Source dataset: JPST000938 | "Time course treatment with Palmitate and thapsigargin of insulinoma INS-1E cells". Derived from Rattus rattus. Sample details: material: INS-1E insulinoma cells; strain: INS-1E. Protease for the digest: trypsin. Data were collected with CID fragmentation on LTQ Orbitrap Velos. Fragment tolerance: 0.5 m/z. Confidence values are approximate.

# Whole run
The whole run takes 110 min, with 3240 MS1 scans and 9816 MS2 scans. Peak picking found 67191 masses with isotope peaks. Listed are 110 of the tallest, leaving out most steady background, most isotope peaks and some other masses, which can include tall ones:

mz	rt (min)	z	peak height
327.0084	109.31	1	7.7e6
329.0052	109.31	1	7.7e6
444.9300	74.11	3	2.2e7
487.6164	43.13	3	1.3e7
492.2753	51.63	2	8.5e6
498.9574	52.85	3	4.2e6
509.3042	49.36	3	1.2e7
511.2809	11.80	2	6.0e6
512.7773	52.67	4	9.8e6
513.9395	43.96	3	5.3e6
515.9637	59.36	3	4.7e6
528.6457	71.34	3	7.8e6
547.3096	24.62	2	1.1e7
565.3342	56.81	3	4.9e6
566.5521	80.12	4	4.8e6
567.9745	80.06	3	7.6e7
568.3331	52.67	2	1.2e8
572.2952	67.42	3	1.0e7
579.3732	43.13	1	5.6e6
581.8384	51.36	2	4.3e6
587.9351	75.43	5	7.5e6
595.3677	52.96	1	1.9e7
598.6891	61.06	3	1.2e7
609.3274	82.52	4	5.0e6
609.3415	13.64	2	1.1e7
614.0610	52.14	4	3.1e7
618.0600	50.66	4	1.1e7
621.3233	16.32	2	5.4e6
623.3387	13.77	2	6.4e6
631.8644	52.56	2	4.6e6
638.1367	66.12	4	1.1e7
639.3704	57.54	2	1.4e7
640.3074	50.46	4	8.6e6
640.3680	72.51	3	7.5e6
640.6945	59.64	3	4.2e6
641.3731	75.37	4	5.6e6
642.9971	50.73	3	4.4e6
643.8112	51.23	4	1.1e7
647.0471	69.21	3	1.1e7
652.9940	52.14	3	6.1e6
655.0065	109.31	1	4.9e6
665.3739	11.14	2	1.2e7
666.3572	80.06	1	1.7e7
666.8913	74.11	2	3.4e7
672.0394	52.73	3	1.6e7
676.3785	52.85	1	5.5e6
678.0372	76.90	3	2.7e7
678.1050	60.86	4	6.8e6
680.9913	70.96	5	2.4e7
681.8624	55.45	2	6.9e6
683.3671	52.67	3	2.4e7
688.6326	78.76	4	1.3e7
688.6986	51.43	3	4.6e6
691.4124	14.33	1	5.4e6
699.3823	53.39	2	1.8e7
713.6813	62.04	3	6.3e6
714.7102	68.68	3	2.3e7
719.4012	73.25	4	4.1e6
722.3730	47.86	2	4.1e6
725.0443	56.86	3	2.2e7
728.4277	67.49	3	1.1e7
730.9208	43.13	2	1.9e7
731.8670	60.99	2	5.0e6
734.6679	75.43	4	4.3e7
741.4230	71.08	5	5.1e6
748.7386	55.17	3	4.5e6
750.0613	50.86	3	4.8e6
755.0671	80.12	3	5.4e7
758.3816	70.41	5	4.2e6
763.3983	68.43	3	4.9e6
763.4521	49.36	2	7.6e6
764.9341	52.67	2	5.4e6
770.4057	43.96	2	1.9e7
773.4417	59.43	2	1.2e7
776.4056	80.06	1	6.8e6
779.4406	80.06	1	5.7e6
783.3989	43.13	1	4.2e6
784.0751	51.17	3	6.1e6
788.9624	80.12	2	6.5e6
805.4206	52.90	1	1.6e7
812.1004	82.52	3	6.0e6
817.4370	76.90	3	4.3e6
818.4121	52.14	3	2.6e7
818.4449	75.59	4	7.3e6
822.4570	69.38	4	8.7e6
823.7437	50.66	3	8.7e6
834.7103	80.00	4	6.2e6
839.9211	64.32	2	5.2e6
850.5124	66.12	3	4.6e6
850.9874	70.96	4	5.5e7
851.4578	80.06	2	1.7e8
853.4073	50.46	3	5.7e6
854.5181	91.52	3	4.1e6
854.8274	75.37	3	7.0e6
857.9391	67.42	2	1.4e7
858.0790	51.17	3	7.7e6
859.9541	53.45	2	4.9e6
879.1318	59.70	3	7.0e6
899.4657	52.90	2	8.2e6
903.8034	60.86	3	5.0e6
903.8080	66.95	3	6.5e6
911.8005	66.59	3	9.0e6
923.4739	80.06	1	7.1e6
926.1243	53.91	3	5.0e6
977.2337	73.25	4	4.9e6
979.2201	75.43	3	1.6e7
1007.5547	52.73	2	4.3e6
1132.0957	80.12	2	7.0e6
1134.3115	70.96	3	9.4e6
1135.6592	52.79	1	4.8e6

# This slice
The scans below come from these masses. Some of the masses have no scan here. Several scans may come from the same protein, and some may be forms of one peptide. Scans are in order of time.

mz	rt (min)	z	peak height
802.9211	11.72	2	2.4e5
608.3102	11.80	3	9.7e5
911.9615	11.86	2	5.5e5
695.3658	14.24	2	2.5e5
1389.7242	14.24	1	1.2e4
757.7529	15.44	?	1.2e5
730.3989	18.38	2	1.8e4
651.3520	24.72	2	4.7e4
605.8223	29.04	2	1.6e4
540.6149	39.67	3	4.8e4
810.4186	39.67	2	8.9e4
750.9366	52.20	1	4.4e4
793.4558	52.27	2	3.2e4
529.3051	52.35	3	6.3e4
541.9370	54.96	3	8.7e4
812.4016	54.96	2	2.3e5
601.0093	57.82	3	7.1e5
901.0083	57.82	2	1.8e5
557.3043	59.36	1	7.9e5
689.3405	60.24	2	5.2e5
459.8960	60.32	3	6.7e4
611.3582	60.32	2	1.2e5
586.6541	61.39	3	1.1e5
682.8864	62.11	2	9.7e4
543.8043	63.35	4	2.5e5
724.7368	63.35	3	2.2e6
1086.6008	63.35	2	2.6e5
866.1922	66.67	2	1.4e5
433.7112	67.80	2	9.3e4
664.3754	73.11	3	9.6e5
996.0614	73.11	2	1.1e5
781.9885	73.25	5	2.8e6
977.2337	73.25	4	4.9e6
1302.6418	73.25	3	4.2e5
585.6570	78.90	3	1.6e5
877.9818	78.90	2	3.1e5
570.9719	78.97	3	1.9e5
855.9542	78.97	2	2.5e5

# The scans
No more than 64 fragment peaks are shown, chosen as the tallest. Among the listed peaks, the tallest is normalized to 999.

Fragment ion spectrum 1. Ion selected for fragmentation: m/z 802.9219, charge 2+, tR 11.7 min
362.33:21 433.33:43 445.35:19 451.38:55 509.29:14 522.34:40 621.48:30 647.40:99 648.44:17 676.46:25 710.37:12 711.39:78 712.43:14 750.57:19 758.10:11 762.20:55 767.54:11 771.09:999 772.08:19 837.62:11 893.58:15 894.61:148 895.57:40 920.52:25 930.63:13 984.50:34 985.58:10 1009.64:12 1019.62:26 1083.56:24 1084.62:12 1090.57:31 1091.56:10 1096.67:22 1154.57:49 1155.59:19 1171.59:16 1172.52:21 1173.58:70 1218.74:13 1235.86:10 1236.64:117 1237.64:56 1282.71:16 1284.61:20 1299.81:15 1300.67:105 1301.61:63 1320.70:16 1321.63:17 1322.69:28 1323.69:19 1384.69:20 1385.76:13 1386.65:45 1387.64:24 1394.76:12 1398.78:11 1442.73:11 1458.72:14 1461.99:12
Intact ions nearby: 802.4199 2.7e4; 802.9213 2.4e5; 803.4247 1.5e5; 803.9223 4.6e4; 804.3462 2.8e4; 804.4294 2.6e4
Interpretation: (itraq8)-GM(ox)SDGSEVAK(itraq8)
Assignment confidence: 0.90
Other contenders: none close
From: Histidine triad nucleotide binding protein 2 (Hint2, D4AB01, Rattus norvegicus)
Annotation:
451.38: y1+
522.34: y2+
621.48: y3+
894.61: y6+
1096.67: y8+
362.33: b1+
711.39: b4+
984.50: b7+
1083.56: b8+
1154.57: b9+
433.33: y1-H2O+
712.43: b4+ iso1
895.57: y6+ iso1
985.58: b7+ iso1
1084.62: b8+ iso1
1155.59: b9+ iso1

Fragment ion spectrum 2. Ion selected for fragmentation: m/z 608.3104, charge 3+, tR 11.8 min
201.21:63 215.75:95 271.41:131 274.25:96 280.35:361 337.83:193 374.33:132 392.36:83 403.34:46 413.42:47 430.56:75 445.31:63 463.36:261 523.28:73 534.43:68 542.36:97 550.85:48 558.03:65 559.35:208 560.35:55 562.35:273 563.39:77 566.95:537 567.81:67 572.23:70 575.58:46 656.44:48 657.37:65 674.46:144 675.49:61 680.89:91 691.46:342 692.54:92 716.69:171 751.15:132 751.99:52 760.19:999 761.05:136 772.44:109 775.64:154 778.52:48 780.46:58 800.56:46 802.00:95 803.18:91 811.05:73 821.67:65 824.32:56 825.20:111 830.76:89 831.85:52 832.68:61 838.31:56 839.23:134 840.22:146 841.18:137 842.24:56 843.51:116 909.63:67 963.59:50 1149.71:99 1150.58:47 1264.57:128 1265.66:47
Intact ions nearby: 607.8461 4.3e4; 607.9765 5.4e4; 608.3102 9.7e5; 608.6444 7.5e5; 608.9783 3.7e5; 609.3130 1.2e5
Interpretation: (itraq8)-SAVESGQADDERVR
Assignment confidence: 0.99
Other contenders: none close
From: Immunoglobulin-binding protein 1 (Igbp1, O08836, Rattus norvegicus)
Annotation:
274.25: y2+
215.75: y3++
559.35: y4+
280.35: y4++
674.46: y5+
337.83: y5++
523.28: y9++
566.95: y10++
680.89: y12++
716.69: y13++
392.36: b1+
463.36: b2+
562.35: b3+
691.46: b4+
778.52: b5+
963.59: b7+
1149.71: b9+
575.58: b9++
1264.57: b10+
775.64: b12++
825.20: b13++
413.42: y3-NH3+
542.36: y4-NH3+
656.44: y5-H2O+
657.37: y5-NH3+
772.44: y6-NH3+
445.31: b2-H2O+
534.43: a3+
560.35: y4+ iso1
563.39: b3+ iso1
675.49: y5+ iso1
692.54: b4+ iso1
1150.58: b9+ iso1
1265.66: b10+ iso1

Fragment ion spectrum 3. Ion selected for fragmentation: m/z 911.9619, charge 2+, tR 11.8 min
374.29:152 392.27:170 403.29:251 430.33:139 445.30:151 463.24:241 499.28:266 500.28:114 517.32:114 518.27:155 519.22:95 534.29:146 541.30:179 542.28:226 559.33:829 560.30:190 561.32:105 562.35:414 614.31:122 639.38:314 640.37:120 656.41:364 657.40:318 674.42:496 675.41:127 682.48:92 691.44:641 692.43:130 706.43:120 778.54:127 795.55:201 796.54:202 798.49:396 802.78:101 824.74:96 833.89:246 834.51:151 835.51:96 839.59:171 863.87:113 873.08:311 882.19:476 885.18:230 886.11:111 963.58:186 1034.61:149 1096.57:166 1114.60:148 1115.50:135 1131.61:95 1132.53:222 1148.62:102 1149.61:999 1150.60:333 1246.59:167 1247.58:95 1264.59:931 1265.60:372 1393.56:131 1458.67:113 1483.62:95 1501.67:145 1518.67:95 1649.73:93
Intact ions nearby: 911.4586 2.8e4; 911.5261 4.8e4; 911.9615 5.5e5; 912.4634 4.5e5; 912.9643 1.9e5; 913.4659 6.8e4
Same neutral mass as scan 2, in a different charge state and at about the same time. Shared peaks include scan 2's b3+, b4+, b5+, b7+, b9+, b10+, y4+ and y5+.
Interpretation: (itraq8)-SAVESGQADDERVR
Assignment confidence: 0.99
Other contenders: none close
From: Immunoglobulin-binding protein 1 (Igbp1, O08836, Rattus norvegicus)
Annotation:
430.33: y3+
559.33: y4+
674.42: y5+
1132.53: y10+
392.27: b1+
463.24: b2+
562.35: b3+
691.44: b4+
778.54: b5+
963.58: b7+
1034.61: b8+
1149.61: b9+
1264.59: b10+
1393.56: b11+
541.30: y4-H2O+
542.28: y4-NH3+
445.30: b2-H2O+
1131.61: b9-H2O+
1246.59: b10-H2O+
534.29: a3+
560.30: y4+ iso1
675.41: y5+ iso1
692.43: b4+ iso1
1150.60: b9+ iso1
1265.60: b10+ iso1

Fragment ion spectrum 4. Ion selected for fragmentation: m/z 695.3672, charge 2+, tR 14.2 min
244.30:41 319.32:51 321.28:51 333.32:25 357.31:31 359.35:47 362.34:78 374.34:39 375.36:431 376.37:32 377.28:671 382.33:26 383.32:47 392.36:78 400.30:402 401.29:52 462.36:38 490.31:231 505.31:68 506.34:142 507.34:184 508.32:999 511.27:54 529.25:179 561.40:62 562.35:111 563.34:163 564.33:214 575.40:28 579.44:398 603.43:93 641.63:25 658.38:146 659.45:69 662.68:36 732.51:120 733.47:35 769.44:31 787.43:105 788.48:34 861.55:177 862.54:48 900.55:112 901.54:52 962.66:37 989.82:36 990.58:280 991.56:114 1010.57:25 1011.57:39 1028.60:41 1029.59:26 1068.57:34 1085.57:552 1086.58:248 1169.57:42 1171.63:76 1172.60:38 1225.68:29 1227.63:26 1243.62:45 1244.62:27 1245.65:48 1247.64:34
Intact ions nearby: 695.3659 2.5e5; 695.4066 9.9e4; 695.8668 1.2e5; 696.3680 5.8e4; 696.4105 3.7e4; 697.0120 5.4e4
Interpretation: (itraq8)-GQLEEEPAGR
Assignment confidence: 0.99
Other contenders: none close
From: C3H1-type domain-containing protein (Zc3h11a, A0ABK0LL44, Rattus norvegicus)
Annotation:
400.30: y4+
529.25: y5+
658.38: y6+
787.43: y7+
900.55: y8+
1028.60: y9+
362.34: b1+
490.31: b2+
603.43: b3+
732.51: b4+
861.55: b5+
990.58: b6+
382.33: y4-H2O+
383.32: y4-NH3+
511.27: y5-H2O+
769.44: y7-H2O+
1010.57: y9-H2O+
1011.57: y9-NH3+
462.36: a2+
575.40: a3+
401.29: y4+ iso1
659.45: y6+ iso1
733.47: b4+ iso1
788.48: y7+ iso1
862.54: b5+ iso1
901.54: y8+ iso1
991.56: b6+ iso1
1029.59: y9+ iso1

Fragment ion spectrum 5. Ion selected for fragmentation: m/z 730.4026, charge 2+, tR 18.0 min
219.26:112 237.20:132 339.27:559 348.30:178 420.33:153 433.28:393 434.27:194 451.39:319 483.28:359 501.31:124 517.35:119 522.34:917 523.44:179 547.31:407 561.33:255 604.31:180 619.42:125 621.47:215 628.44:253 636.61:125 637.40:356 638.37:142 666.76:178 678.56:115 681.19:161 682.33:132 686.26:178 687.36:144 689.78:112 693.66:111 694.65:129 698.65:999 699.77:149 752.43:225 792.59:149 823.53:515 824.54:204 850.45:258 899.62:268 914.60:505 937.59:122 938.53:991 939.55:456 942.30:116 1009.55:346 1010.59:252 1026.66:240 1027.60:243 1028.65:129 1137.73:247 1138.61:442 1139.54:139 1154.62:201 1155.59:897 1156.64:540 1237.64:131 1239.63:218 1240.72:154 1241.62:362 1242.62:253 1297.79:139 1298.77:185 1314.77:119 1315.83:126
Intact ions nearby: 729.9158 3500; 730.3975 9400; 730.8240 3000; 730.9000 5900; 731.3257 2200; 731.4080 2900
Interpretation: (itraq8)-QQFDDAK(itraq8)
Assignment confidence: 0.99
Other contenders: none close
From: Pleckstrin homology domain interacting protein (Phip, F1M3B3, Rattus norvegicus)
Annotation:
451.39: y1+
522.34: y2+
637.40: y3+
752.43: y4+
899.62: y5+
1027.60: y6+
433.28: b1+
561.33: b2+
823.53: b4+
938.53: b5+
1009.55: b6+
619.42: y3-H2O+
523.44: y2+ iso1
638.37: y3+ iso1
824.54: b4+ iso1
939.55: b5+ iso1
1028.65: y6+ iso1

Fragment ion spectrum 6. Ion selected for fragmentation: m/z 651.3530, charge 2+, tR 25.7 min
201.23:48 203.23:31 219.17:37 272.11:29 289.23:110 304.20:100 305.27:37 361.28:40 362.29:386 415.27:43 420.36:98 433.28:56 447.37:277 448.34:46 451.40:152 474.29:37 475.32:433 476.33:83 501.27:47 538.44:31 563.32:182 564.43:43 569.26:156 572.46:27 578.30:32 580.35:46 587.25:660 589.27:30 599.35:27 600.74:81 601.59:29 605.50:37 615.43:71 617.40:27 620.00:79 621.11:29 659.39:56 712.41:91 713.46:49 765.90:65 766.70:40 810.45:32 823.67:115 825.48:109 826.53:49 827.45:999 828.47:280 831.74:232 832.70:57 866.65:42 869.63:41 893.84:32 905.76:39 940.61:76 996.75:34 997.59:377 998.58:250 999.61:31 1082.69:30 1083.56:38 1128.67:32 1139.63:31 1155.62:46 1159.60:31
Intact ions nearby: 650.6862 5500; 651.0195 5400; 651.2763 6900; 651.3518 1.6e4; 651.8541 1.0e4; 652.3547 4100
Interpretation: (itraq8)-GIPAPEEER
Assignment confidence: 0.99
Other contenders: none close
From: Activator of 90 kDa heat shock protein ATPase homolog 1 (Ahsa1, M0R811, Rattus norvegicus)
Annotation:
304.20: y2+
433.28: y3+
659.39: y5+
827.45: y7+
940.61: y8+
362.29: b1+
475.32: b2+
572.46: b3+
869.63: b6+
415.27: y3-H2O+
712.41: y6-H2O+
810.45: y7-NH3+
447.37: a2+
615.43: a4+
476.33: b2+ iso1
713.46: y6-H2O+ iso1
828.47: y7+ iso1

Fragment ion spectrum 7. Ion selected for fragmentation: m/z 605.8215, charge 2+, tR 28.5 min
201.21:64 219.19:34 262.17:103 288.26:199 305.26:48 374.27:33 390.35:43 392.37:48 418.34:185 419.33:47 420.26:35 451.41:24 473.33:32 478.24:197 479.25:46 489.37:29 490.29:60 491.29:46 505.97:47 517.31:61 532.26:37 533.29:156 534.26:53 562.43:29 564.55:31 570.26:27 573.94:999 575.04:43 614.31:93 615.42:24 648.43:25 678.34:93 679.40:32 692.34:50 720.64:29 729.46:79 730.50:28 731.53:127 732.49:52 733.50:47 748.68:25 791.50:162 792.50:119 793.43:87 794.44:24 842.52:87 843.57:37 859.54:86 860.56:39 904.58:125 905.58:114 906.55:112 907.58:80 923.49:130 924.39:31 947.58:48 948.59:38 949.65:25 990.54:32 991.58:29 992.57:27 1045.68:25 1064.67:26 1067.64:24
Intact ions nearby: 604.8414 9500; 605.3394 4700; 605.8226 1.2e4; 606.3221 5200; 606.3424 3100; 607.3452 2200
Interpretation: (itraq8)-INM(ox)EDLR
Assignment confidence: 0.30
Other contenders: none close
From: Septin (Septin6, A0A8I6AA08, Rattus norvegicus), if the peptide is right
Annotation:
288.26: y2+
418.34: b1+
923.49: b5+
791.50: b4-NH3+
390.35: a1+
419.33: b1+ iso1
924.39: b5+ iso1

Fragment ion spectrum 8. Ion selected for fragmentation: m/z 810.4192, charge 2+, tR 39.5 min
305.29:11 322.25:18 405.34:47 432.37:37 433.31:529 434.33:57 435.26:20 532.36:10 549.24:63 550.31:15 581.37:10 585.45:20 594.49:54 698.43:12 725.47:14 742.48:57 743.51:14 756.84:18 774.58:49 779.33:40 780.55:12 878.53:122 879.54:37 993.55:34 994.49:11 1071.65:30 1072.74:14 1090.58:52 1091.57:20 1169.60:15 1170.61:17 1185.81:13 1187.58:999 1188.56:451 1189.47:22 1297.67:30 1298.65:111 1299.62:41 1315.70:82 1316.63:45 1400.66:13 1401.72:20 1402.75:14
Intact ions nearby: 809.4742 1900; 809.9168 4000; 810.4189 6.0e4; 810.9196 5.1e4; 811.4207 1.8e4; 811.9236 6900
Interpretation: (itraq8)-QPPDVTENPYR
Assignment confidence: 0.99
Other contenders: none close
From: CWF19-like protein 1 (Cwf19l1, A6JHE9, Rattus norvegicus)
Annotation:
549.24: y4+
779.33: y6+
878.53: y7+
993.55: y8+
1090.58: y9+
1187.58: y10+
594.49: y10++
433.31: b1+
742.48: b4+
1071.65: b7+
1169.60: y10-H2O+
725.47: b4-NH3+
405.34: a1+
434.33: b1+ iso1
550.31: y4+ iso1
743.51: b4+ iso1
879.54: y7+ iso1
994.49: y8+ iso1
1072.74: b7+ iso1
1091.57: y9+ iso1
1188.56: y10+ iso1

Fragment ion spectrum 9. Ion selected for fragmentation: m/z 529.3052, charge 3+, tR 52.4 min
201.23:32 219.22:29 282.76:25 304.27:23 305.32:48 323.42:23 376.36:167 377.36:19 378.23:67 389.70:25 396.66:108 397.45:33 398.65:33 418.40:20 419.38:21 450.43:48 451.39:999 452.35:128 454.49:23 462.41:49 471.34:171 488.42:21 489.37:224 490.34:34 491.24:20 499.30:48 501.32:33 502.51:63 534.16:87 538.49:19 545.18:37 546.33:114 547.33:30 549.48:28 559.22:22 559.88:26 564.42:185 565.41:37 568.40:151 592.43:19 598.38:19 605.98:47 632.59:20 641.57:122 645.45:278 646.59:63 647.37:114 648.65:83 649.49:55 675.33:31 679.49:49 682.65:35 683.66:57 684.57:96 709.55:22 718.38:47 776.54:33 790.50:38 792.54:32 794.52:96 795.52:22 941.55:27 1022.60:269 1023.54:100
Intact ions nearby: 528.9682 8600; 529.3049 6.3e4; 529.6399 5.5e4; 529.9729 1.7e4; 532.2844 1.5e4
Interpretation: (itraq8)-ALGVM(ox)DDLK(itraq8)
Assignment confidence: 0.99
Other contenders: none close
From: Alpha-1,3-mannosyl-glycoprotein 2-beta-N-acetylglucosaminyltransferase (Mgat1, Q09325, Rattus norvegicus)
Annotation:
451.39: y1+
564.42: y2+
282.76: y2++
679.49: y3+
794.52: y4+
941.55: y5+
549.48: y7++
605.98: y8++
376.36: b1+
489.37: b2+
546.33: b3+
645.45: b4+
323.42: b4++
792.54: b5+
396.66: b5++
454.49: b6++
1022.60: b7+
568.40: b8++
776.54: y4-H2O+
471.34: y5++ or b2-H2O+
377.36: b1+ iso1
452.35: y1+ iso1
490.34: b2+ iso1
547.33: b3+ iso1
565.41: y2+ iso1
646.59: b4+ iso1
795.52: y4+ iso1
1023.54: b7+ iso1

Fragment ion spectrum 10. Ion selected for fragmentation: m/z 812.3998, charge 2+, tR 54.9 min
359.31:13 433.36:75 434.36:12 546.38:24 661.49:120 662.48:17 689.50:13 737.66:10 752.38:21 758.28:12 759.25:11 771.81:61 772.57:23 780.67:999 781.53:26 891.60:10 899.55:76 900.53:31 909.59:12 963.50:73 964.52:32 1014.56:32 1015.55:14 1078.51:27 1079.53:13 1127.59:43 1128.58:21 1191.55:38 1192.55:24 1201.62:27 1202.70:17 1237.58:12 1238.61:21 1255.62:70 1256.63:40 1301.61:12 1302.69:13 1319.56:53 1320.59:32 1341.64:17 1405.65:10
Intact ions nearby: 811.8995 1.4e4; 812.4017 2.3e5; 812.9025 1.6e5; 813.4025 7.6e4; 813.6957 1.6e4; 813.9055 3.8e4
Interpretation: (itraq8)-QLDFTYEM(ox)TR
Assignment confidence: 0.90
Other contenders: none close
From: WD repeat-containing protein 81 (Wdr81, D4A929, Rattus norvegicus)
Annotation:
963.50: y7+
1078.51: y8+
1191.55: y9+
433.36: b1+
546.38: b2+
661.49: b3+
909.59: b5+
1201.62: b7+
780.67: a4+
434.36: b1+ iso1
662.48: b3+ iso1
964.52: y7+ iso1
1079.53: y8+ iso1
1192.55: y9+ iso1
1202.70: b7+ iso1

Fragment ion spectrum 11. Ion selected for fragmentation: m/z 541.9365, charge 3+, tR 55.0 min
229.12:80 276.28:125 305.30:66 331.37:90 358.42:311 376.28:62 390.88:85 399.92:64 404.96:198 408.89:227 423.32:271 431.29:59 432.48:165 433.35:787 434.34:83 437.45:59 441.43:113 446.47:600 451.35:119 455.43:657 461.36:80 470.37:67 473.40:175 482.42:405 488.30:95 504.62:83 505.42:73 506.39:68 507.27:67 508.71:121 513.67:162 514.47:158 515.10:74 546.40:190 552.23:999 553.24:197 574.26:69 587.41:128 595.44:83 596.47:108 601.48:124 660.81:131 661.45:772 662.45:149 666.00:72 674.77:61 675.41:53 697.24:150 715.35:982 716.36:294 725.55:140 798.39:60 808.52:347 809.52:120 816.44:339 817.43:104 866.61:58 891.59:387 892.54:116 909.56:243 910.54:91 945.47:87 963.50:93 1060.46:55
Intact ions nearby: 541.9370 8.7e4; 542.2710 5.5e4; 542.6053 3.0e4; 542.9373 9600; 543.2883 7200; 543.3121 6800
Same neutral mass as scan 10, in a different charge state and at about the same time. Recurring here: that scan's b1+, b2+, b3+, b5+ and y7+.
Interpretation: (itraq8)-QLDFTYEM(ox)TR
Assignment confidence: 0.99
Other contenders: none close
From: WD repeat-containing protein 81 (Wdr81, D4A929, Rattus norvegicus)
Annotation:
276.28: y2+
423.32: y3+
552.23: y4+
715.35: y5+
358.42: y5++
816.44: y6+
408.89: y6++
963.50: y7+
482.42: y7++
596.47: y9++
433.35: b1+
546.40: b2+
661.45: b3+
808.52: b4+
404.96: b4++
909.56: b5+
455.43: b5++
601.48: b7++
674.77: b8++
725.55: b9++
798.39: y6-H2O+
399.92: y6-H2O++
945.47: y7-H2O+
473.40: y7-H2O++
1060.46: y8-H2O+
587.41: y9-H2O++
891.59: b5-H2O+
446.47: b5-H2O++
666.00: b8-H2O++
434.34: b1+ iso1
553.24: y4+ iso1
662.45: b3+ iso1
716.36: y5+ iso1
809.52: b4+ iso1
817.43: y6+ iso1
892.54: b5-H2O+ iso1
910.54: b5+ iso1

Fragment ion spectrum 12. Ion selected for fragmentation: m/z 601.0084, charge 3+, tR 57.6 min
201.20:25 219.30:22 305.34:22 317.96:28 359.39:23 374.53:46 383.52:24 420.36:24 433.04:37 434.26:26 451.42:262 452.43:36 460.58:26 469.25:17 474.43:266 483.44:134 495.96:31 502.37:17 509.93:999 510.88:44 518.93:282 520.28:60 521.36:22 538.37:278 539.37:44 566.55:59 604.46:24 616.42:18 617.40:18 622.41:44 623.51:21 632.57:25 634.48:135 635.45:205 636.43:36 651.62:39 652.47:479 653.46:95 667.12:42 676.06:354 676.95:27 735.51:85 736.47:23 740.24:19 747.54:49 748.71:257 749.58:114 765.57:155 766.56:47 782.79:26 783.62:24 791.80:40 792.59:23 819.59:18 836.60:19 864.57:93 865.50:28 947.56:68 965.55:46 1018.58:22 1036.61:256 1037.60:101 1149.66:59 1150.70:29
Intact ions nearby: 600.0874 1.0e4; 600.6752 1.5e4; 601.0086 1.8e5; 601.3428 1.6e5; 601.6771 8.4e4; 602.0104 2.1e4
Interpretation: (itraq8)-DTTLETALNSK(itraq8)
Assignment confidence: 0.99
Other contenders: none close
From: SWI/SNF-related matrix-associated actin-dependent regulator of chromatin a2 (Smarca2, Q6DUH4, Rattus norvegicus)
Annotation:
451.42: y1+
538.37: y2+
652.47: y3+
765.57: y4+
836.60: y5+
420.36: b1+
622.41: b3+
735.51: b4+
864.57: b5+
965.55: b6+
483.44: b6++
1036.61: b7+
518.93: b7++
1149.66: b8+
676.06: b10++
634.48: y3-H2O+
635.45: y3-NH3+
747.54: y4-H2O+
604.46: b3-H2O+
947.56: b6-H2O+
474.43: b6-H2O++
1018.58: b7-H2O+
509.93: b7-H2O++
452.43: y1+ iso1
539.37: y2+ iso1
636.43: y3-NH3+ iso1
653.46: y3+ iso1
736.47: b4+ iso1
766.56: y4+ iso1
865.50: b5+ iso1
1037.60: b7+ iso1
1150.70: b8+ iso1

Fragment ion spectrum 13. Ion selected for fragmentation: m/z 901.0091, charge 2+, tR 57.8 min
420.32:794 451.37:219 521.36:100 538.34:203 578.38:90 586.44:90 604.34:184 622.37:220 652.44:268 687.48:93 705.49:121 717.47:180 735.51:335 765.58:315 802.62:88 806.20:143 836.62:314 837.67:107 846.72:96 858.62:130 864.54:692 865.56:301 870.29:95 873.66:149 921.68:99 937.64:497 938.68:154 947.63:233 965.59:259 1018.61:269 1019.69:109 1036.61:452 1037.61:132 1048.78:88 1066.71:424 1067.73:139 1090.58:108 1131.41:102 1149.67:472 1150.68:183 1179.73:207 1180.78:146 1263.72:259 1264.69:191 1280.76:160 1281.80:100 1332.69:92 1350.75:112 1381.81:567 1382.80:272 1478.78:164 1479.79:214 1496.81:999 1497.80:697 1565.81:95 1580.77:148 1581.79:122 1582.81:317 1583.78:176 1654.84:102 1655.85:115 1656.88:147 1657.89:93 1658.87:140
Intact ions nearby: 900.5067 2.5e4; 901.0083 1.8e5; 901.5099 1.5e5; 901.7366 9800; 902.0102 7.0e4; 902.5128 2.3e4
Same neutral mass as scan 12, at another charge and at about the same time. Shared peaks include that scan's b6+, b7+, b8+, y1+, y2+, y3+, y4+ and y5+.
Interpretation: (itraq8)-DTTLETALNSK(itraq8)
Assignment confidence: 0.99
Other contenders: none close
From: SWI/SNF-related matrix-associated actin-dependent regulator of chromatin a2 (Smarca2, Q6DUH4, Rattus norvegicus)
Annotation:
451.37: y1+
538.34: y2+
652.44: y3+
765.58: y4+
836.62: y5+
937.64: y6+
1066.71: y7+
1179.73: y8+
1280.76: y9+
1381.81: y10+
420.32: b1+
521.36: b2+
622.37: b3+
735.51: b4+
864.54: b5+
965.59: b6+
1036.61: b7+
1149.67: b8+
1263.72: b9+
1350.75: b10+
604.34: b3-H2O+
717.47: b4-H2O+
947.63: b6-H2O+
1018.61: b7-H2O+
1332.69: b10-H2O+
837.67: y5+ iso1
865.56: b5+ iso1
938.68: y6+ iso1
1019.69: b7-H2O+ iso1
1037.61: b7+ iso1
1067.73: y7+ iso1
1150.68: b8+ iso1
1180.78: y8+ iso1
1264.69: b9+ iso1
1281.80: y9+ iso1
1382.80: y10+ iso1

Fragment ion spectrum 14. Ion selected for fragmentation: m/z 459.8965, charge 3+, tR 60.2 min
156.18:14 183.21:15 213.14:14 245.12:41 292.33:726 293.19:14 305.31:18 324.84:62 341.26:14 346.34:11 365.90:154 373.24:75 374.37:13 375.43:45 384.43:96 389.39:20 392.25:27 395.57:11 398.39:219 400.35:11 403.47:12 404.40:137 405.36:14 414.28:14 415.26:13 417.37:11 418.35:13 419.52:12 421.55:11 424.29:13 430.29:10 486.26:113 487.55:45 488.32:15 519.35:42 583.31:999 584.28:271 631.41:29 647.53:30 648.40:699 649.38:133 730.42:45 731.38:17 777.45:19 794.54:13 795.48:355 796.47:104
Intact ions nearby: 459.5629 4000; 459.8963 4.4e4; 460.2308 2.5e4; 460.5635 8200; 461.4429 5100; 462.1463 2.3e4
Interpretation: (itraq8)-VDEFPLC(cam)GH
Assignment confidence: 0.99
Other contenders: none close
From: Large ribosomal subunit protein uL16 (Rpl10, Q6PDV7, Rattus norvegicus)
Annotation:
373.24: y3+
486.26: y4+
292.33: y5++
730.42: y6+
365.90: y6++
404.40: b1+
519.35: b2+
648.40: b3+
324.84: b3++
795.48: b4+
398.39: b4++
631.41: b3-NH3+
389.39: b4-H2O++
583.31: y5+ or b7++
374.37: y3+ iso1
405.36: b1+ iso1
649.38: b3+ iso1
731.38: y6+ iso1
796.47: b4+ iso1

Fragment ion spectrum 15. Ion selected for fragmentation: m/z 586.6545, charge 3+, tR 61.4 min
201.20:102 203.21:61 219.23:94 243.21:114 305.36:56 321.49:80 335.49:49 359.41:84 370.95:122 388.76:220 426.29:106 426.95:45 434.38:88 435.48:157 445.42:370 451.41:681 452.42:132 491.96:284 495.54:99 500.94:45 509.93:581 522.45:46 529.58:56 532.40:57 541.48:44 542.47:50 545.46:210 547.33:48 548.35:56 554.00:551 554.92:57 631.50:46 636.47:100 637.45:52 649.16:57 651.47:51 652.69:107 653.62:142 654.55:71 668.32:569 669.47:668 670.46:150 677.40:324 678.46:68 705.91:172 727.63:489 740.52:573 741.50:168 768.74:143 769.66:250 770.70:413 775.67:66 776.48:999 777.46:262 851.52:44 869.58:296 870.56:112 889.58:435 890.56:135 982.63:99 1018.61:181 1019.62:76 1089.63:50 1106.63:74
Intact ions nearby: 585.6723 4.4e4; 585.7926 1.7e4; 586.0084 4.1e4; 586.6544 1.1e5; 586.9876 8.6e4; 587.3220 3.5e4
Interpretation: (itraq8)-ENEVLEAW(diox)K(itraq8)
Assignment confidence: 0.90
Other contenders: none close
From: Spectrin beta chain (Sptbn1, A6JQC5, Rattus norvegicus)
Annotation:
451.41: y1+
669.47: y2+
335.49: y2++
740.52: y3+
370.95: y3++
869.58: y4+
435.48: y4++
982.63: y5+
491.96: y5++
541.48: y6++
548.35: b2+
677.40: b3+
776.48: b4+
388.76: b4++
889.58: b5+
445.42: b5++
1018.61: b6+
509.93: b6++
1089.63: b7+
545.46: b7++
651.47: y2-H2O+
851.52: y4-H2O+
426.29: y4-H2O++
532.40: y6-H2O++
500.94: b6-H2O++
434.38: b1+ or y1-NH3+
452.42: y1+ iso1
670.46: y2+ iso1
678.46: b3+ iso1
741.50: y3+ iso1
777.46: b4+ iso1
870.56: y4+ iso1
890.56: b5+ iso1
1019.62: b6+ iso1

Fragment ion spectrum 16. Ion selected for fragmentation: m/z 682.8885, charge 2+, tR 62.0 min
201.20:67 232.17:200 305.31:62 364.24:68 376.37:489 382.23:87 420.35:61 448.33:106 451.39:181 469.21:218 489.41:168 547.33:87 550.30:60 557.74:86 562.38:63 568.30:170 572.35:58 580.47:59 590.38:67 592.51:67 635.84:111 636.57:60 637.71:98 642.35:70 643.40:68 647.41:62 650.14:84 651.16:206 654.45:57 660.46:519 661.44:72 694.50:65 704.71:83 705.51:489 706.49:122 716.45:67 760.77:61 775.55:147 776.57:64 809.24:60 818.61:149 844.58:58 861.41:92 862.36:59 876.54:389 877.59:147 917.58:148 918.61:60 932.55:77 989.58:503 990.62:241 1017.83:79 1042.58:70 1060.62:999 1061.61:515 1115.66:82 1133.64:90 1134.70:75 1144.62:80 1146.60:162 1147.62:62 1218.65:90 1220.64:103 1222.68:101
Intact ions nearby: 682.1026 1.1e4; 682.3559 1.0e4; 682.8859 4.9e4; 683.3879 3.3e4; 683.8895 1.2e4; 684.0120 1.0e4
Interpretation: (itraq8)-ALTDLVSEGR
Assignment confidence: 0.99
Other contenders: none close
From: Insulin receptor substrate 2 (Irs2, F1MAL5, Rattus norvegicus)
Annotation:
232.17: y2+
448.33: y4+
547.33: y5+
660.46: y6+
775.55: y7+
876.54: y8+
989.58: y9+
376.37: b1+
489.41: b2+
590.38: b3+
705.51: b4+
818.61: b5+
917.58: b6+
1133.64: b8+
572.35: b3-H2O+
1115.66: b8-H2O+
562.38: a3+
661.44: y6+ iso1
706.49: b4+ iso1
776.57: y7+ iso1
877.59: y8+ iso1
918.61: b6+ iso1
990.62: y9+ iso1
1134.70: b8+ iso1

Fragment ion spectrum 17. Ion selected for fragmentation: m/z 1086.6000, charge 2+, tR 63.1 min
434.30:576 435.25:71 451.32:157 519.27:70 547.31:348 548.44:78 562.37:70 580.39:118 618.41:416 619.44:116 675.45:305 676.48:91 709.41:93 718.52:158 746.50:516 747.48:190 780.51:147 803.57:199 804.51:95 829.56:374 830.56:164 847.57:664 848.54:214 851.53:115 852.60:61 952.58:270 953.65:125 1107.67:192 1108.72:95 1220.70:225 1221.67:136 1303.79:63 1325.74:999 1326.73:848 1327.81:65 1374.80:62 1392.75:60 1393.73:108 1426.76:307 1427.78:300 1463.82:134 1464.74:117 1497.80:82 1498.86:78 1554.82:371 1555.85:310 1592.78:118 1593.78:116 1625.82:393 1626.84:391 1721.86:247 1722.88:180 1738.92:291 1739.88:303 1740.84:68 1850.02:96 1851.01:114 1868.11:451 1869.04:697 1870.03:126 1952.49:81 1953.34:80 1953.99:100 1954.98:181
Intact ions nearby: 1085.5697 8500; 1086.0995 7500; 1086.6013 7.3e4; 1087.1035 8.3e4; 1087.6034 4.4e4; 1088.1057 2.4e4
Interpretation: (itraq8)-EIAGATPYITAAEEK(itraq8)
Assignment confidence: 0.99
Other contenders: none close
From: MICOS complex subunit Mic60 (Immt, Q3KR86, Rattus norvegicus)
Annotation:
451.32: y1+
580.39: y2+
709.41: y3+
780.51: y4+
851.53: y5+
952.58: y6+
1325.74: y9+
1426.76: y10+
1497.80: y11+
1554.82: y12+
1625.82: y13+
1738.92: y14+
434.30: b1+
547.31: b2+
618.41: b3+
675.45: b4+
746.50: b5+
847.57: b6+
1107.67: b8+
1220.70: b9+
1392.75: b11+
1463.82: b12+
1592.78: b13+
1721.86: b14+
562.37: y2-H2O+
829.56: b6-H2O+
1303.79: b10-H2O+
1374.80: b11-H2O+
519.27: a2+
718.52: a5+
435.25: b1+ iso1
548.44: b2+ iso1
619.44: b3+ iso1
676.48: b4+ iso1
747.48: b5+ iso1
830.56: b6-H2O+ iso1
848.54: b6+ iso1
852.60: y5+ iso1
953.65: y6+ iso1
1108.72: b8+ iso1
1221.67: b9+ iso1
1326.73: y9+ iso1
1427.78: y10+ iso1
1464.74: b12+ iso1
1498.86: y11+ iso1
1555.85: y12+ iso1
1593.78: b13+ iso1
1626.84: y13+ iso1
1722.88: b14+ iso1
1739.88: y14+ iso1

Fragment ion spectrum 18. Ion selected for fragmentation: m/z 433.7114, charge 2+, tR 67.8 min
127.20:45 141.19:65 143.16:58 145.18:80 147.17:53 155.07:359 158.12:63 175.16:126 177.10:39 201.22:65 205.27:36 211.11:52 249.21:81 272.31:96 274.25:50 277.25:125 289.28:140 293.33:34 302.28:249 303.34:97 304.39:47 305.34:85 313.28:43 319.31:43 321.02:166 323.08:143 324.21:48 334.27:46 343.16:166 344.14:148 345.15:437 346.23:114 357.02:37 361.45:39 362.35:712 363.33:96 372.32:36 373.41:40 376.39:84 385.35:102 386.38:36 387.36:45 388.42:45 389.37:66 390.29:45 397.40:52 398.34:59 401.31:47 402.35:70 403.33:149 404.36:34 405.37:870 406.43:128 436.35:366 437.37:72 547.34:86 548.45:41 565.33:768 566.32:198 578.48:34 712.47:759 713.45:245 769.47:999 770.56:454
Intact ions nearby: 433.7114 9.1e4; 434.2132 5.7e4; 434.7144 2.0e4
Interpretation: no confident match

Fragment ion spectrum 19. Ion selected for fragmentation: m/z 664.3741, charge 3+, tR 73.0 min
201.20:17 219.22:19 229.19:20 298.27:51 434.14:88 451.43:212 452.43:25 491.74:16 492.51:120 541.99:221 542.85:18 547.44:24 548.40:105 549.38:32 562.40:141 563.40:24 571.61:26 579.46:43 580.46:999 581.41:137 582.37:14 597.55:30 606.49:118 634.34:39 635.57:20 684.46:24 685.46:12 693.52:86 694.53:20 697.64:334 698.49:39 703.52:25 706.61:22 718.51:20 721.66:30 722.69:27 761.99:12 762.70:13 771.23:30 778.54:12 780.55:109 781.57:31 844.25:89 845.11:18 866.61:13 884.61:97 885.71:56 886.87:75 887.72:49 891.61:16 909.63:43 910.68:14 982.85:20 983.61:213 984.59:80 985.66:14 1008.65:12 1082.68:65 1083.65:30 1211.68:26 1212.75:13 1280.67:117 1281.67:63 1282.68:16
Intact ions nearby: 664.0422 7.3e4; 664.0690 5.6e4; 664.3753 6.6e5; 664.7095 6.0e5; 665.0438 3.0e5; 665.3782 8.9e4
Interpretation: (itraq8)-ESLSYVVESIEK(itraq8)
Assignment confidence: 0.99
Other contenders: none close
From: Rho GTPase-activating protein 35 (Arhgap35, P81128, Rattus norvegicus)
Annotation:
451.43: y1+
580.46: y2+
693.52: y3+
780.55: y4+
909.63: y5+
1008.65: y6+
634.34: b3+
884.61: b5+
983.61: b6+
492.51: b6++
1082.68: b7+
541.99: b7++
1211.68: b8+
706.61: b10++
562.40: y2-H2O+
703.52: b4-H2O+
597.55: b8-H2O++
1280.67: b9-H2O+
697.64: b10-H2O++
606.49: a3+ or b8++
452.43: y1+ iso1
581.41: y2+ iso1
694.53: y3+ iso1
781.57: y4+ iso1
885.71: b5+ iso1
910.68: y5+ iso1
984.59: b6+ iso1
1083.65: b7+ iso1
1212.75: b8+ iso1
1281.67: b9-H2O+ iso1

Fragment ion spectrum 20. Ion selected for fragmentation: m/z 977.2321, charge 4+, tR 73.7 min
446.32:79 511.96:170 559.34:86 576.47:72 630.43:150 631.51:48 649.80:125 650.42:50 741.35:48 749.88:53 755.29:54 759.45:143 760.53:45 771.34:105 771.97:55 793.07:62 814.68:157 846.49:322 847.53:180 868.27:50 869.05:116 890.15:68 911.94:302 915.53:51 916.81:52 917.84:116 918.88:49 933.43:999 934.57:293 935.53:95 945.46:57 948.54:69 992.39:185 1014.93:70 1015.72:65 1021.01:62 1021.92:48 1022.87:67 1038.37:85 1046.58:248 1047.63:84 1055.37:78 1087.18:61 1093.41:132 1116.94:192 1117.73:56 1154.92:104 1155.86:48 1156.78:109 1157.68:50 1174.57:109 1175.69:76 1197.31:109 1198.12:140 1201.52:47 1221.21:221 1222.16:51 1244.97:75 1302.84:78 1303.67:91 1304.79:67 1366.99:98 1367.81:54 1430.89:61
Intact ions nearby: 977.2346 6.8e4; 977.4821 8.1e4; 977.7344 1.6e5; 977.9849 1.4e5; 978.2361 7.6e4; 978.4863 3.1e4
Interpretation: (itraq8)-AK(itraq8)VDEFPLC(cam)GHM(ox)VSDEYEQLSSEALEAAR
Assignment confidence: 0.99
Other contenders: none close
From: Large ribosomal subunit protein uL16 (Rpl10, Q6PDV7, Rattus norvegicus)
Annotation:
446.32: y4+
559.34: y5+
630.43: y6+
759.45: y7+
846.49: y8+
933.43: y9+
1046.58: y10+
1174.57: y11+
1303.67: y12+
511.96: b4++
576.47: b5++
649.80: b6++
771.34: b15+++
1366.99: b18++
911.94: b18+++
1430.89: b19++
1116.94: b24+++
1197.31: b26+++
915.53: y9-H2O+
631.51: y6+ iso1
760.53: y7+ iso1
847.53: y8+ iso1
934.57: y9+ iso1
1047.63: y10+ iso1
1175.69: y11+ iso1

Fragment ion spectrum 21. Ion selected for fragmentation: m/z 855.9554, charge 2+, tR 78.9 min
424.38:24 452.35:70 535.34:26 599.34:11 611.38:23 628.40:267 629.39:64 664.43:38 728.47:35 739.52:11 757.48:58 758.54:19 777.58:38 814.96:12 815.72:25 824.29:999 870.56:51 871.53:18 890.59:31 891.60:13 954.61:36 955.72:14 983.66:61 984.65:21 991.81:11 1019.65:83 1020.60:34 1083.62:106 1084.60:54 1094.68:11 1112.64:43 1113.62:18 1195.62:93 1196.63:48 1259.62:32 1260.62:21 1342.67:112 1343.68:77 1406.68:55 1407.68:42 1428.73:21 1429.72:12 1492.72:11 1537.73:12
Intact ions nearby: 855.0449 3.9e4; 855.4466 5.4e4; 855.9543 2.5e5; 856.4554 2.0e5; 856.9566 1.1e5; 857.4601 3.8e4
Interpretation: (itraq8)-FM(ox)ELLEPLNER
Assignment confidence: 0.99
Other contenders: none close
From: Spectrin beta chain (Sptbn1, A6JQC5, Rattus norvegicus)
Annotation:
628.40: y5+
757.48: y6+
870.56: y7+
983.66: y8+
1112.64: y9+
1259.62: y10+
452.35: b1+
599.34: b2+
728.47: b3+
954.61: b5+
1083.62: b6+
611.38: y5-NH3+
1094.68: y9-H2O+
424.38: a1+
629.39: y5+ iso1
758.54: y6+ iso1
871.53: y7+ iso1
955.72: b5+ iso1
984.65: y8+ iso1
1084.60: b6+ iso1
1113.62: y9+ iso1
1260.62: y10+ iso1

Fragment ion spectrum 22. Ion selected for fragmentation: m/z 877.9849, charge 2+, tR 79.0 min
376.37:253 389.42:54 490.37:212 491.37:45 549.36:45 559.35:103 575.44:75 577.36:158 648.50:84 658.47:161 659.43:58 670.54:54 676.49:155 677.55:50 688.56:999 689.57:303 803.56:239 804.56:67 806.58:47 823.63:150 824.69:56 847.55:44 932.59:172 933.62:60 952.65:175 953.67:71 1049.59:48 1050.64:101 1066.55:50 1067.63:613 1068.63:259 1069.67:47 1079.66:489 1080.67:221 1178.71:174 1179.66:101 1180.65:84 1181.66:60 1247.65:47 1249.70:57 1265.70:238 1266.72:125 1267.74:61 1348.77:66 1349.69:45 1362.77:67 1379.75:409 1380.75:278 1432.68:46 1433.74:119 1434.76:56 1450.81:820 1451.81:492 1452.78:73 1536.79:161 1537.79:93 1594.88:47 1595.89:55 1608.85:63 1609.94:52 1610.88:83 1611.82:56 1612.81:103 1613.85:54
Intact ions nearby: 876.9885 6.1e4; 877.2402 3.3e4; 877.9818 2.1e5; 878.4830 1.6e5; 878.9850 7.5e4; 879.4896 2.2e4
Interpretation: (itraq8)-ANSVFEDLSVTLR
Assignment confidence: 0.99
Other contenders: none close
From: Renin receptor (Atp6ap2, Q6AXS4, Rattus norvegicus)
Annotation:
389.42: y3+
575.44: y5+
688.56: y6+
803.56: y7+
932.59: y8+
1079.66: y9+
1178.71: y10+
1265.70: y11+
1379.75: y12+
376.37: b1+
490.37: b2+
577.36: b3+
676.49: b4+
823.63: b5+
952.65: b6+
1067.63: b7+
1267.74: b9+
670.54: y6-H2O+
1247.65: y11-H2O+
1362.77: y12-NH3+
559.35: b3-H2O+
658.47: b4-H2O+
806.58: b5-NH3+
1049.59: b7-H2O+
1050.64: b7-NH3+
1249.70: b9-H2O+
1348.77: b10-H2O+
1450.81: b11-NH3+
549.36: a3+
648.50: a4+
491.37: b2+ iso1
677.55: b4+ iso1
689.57: y6+ iso1
804.56: y7+ iso1
824.69: b5+ iso1
933.62: y8+ iso1
953.67: b6+ iso1
1068.63: b7+ iso1
1080.67: y9+ iso1
1179.66: y10+ iso1
1266.72: y11+ iso1
1380.75: y12+ iso1
1451.81: b11-NH3+ iso1

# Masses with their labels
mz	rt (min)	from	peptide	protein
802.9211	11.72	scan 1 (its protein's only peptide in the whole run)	(itraq8)-GM(ox)SDGSEVAK(itraq8)	Hint2 (rests on one peptide)
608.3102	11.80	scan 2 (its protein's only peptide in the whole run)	(itraq8)-SAVESGQADDERVR	Igbp1 (rests on one peptide)
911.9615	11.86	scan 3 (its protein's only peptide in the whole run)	(itraq8)-SAVESGQADDERVR	Igbp1 (rests on one peptide)
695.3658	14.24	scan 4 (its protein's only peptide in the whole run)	(itraq8)-GQLEEEPAGR	Zc3h11a (rests on one peptide)
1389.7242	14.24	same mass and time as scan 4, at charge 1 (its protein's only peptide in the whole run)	(itraq8)-GQLEEEPAGR	Zc3h11a (rests on one peptide)
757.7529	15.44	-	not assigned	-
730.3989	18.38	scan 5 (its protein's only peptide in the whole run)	(itraq8)-QQFDDAK(itraq8)	Phip (rests on one peptide)
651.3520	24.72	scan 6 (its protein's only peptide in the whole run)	(itraq8)-GIPAPEEER	Ahsa1 (rests on one peptide)
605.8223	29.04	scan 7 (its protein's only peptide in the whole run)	(itraq8)-INM(ox)EDLR (only a guess)	Septin6, if the peptide is right (rests on one peptide)
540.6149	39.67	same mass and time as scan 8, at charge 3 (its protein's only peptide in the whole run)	(itraq8)-QPPDVTENPYR	Cwf19l1 (rests on one peptide)
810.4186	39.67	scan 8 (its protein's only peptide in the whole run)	(itraq8)-QPPDVTENPYR	Cwf19l1 (rests on one peptide)
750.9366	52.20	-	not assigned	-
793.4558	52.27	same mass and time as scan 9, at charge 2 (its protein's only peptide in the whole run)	(itraq8)-ALGVM(ox)DDLK(itraq8)	Mgat1 (rests on one peptide)
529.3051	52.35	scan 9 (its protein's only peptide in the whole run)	(itraq8)-ALGVM(ox)DDLK(itraq8)	Mgat1 (rests on one peptide)
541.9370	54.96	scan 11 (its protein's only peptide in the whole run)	(itraq8)-QLDFTYEM(ox)TR	Wdr81 (rests on one peptide)
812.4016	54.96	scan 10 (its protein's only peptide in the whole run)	(itraq8)-QLDFTYEM(ox)TR	Wdr81 (rests on one peptide)
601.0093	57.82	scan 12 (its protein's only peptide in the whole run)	(itraq8)-DTTLETALNSK(itraq8)	Smarca2 (rests on one peptide)
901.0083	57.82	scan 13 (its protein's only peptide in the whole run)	(itraq8)-DTTLETALNSK(itraq8)	Smarca2 (rests on one peptide)
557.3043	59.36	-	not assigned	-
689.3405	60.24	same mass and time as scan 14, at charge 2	(itraq8)-VDEFPLC(cam)GH	Rpl10
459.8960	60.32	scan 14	(itraq8)-VDEFPLC(cam)GH	Rpl10
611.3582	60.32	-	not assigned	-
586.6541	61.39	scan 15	(itraq8)-ENEVLEAW(diox)K(itraq8)	Sptbn1
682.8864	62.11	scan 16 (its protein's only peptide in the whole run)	(itraq8)-ALTDLVSEGR	Irs2 (rests on one peptide)
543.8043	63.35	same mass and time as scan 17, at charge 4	(itraq8)-EIAGATPYITAAEEK(itraq8)	Immt
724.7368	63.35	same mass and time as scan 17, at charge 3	(itraq8)-EIAGATPYITAAEEK(itraq8)	Immt
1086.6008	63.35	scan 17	(itraq8)-EIAGATPYITAAEEK(itraq8)	Immt
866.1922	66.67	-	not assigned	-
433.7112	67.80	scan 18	not assigned	-
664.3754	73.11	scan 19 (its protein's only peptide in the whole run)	(itraq8)-ESLSYVVESIEK(itraq8)	Arhgap35 (rests on one peptide)
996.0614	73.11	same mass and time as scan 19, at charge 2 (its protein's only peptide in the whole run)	(itraq8)-ESLSYVVESIEK(itraq8)	Arhgap35 (rests on one peptide)
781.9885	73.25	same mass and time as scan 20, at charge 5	(itraq8)-AK(itraq8)VDEFPLC(cam)GHM(ox)VSDEYEQLSSEALEAAR	Rpl10
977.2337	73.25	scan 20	(itraq8)-AK(itraq8)VDEFPLC(cam)GHM(ox)VSDEYEQLSSEALEAAR	Rpl10
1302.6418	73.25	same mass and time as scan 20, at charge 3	(itraq8)-AK(itraq8)VDEFPLC(cam)GHM(ox)VSDEYEQLSSEALEAAR	Rpl10
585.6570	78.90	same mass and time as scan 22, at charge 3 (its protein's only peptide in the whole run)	(itraq8)-ANSVFEDLSVTLR	Atp6ap2 (rests on one peptide)
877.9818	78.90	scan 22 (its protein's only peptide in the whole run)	(itraq8)-ANSVFEDLSVTLR	Atp6ap2 (rests on one peptide)
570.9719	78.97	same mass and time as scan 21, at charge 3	(itraq8)-FM(ox)ELLEPLNER	Sptbn1
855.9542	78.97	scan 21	(itraq8)-FM(ox)ELLEPLNER	Sptbn1

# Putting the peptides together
- Scans 14 and 20: 2 peptides of Large ribosomal subunit protein uL16 (Rpl10, Q6PDV7, Rattus norvegicus). These scans cover residues 41-69 of its 214 residues.
- Scans 15 and 21: 2 peptides of Spectrin beta chain (Sptbn1, A6JQC5, Rattus norvegicus). These scans cover residues 1467-1477 and 1886-1894 of its 2363 residues.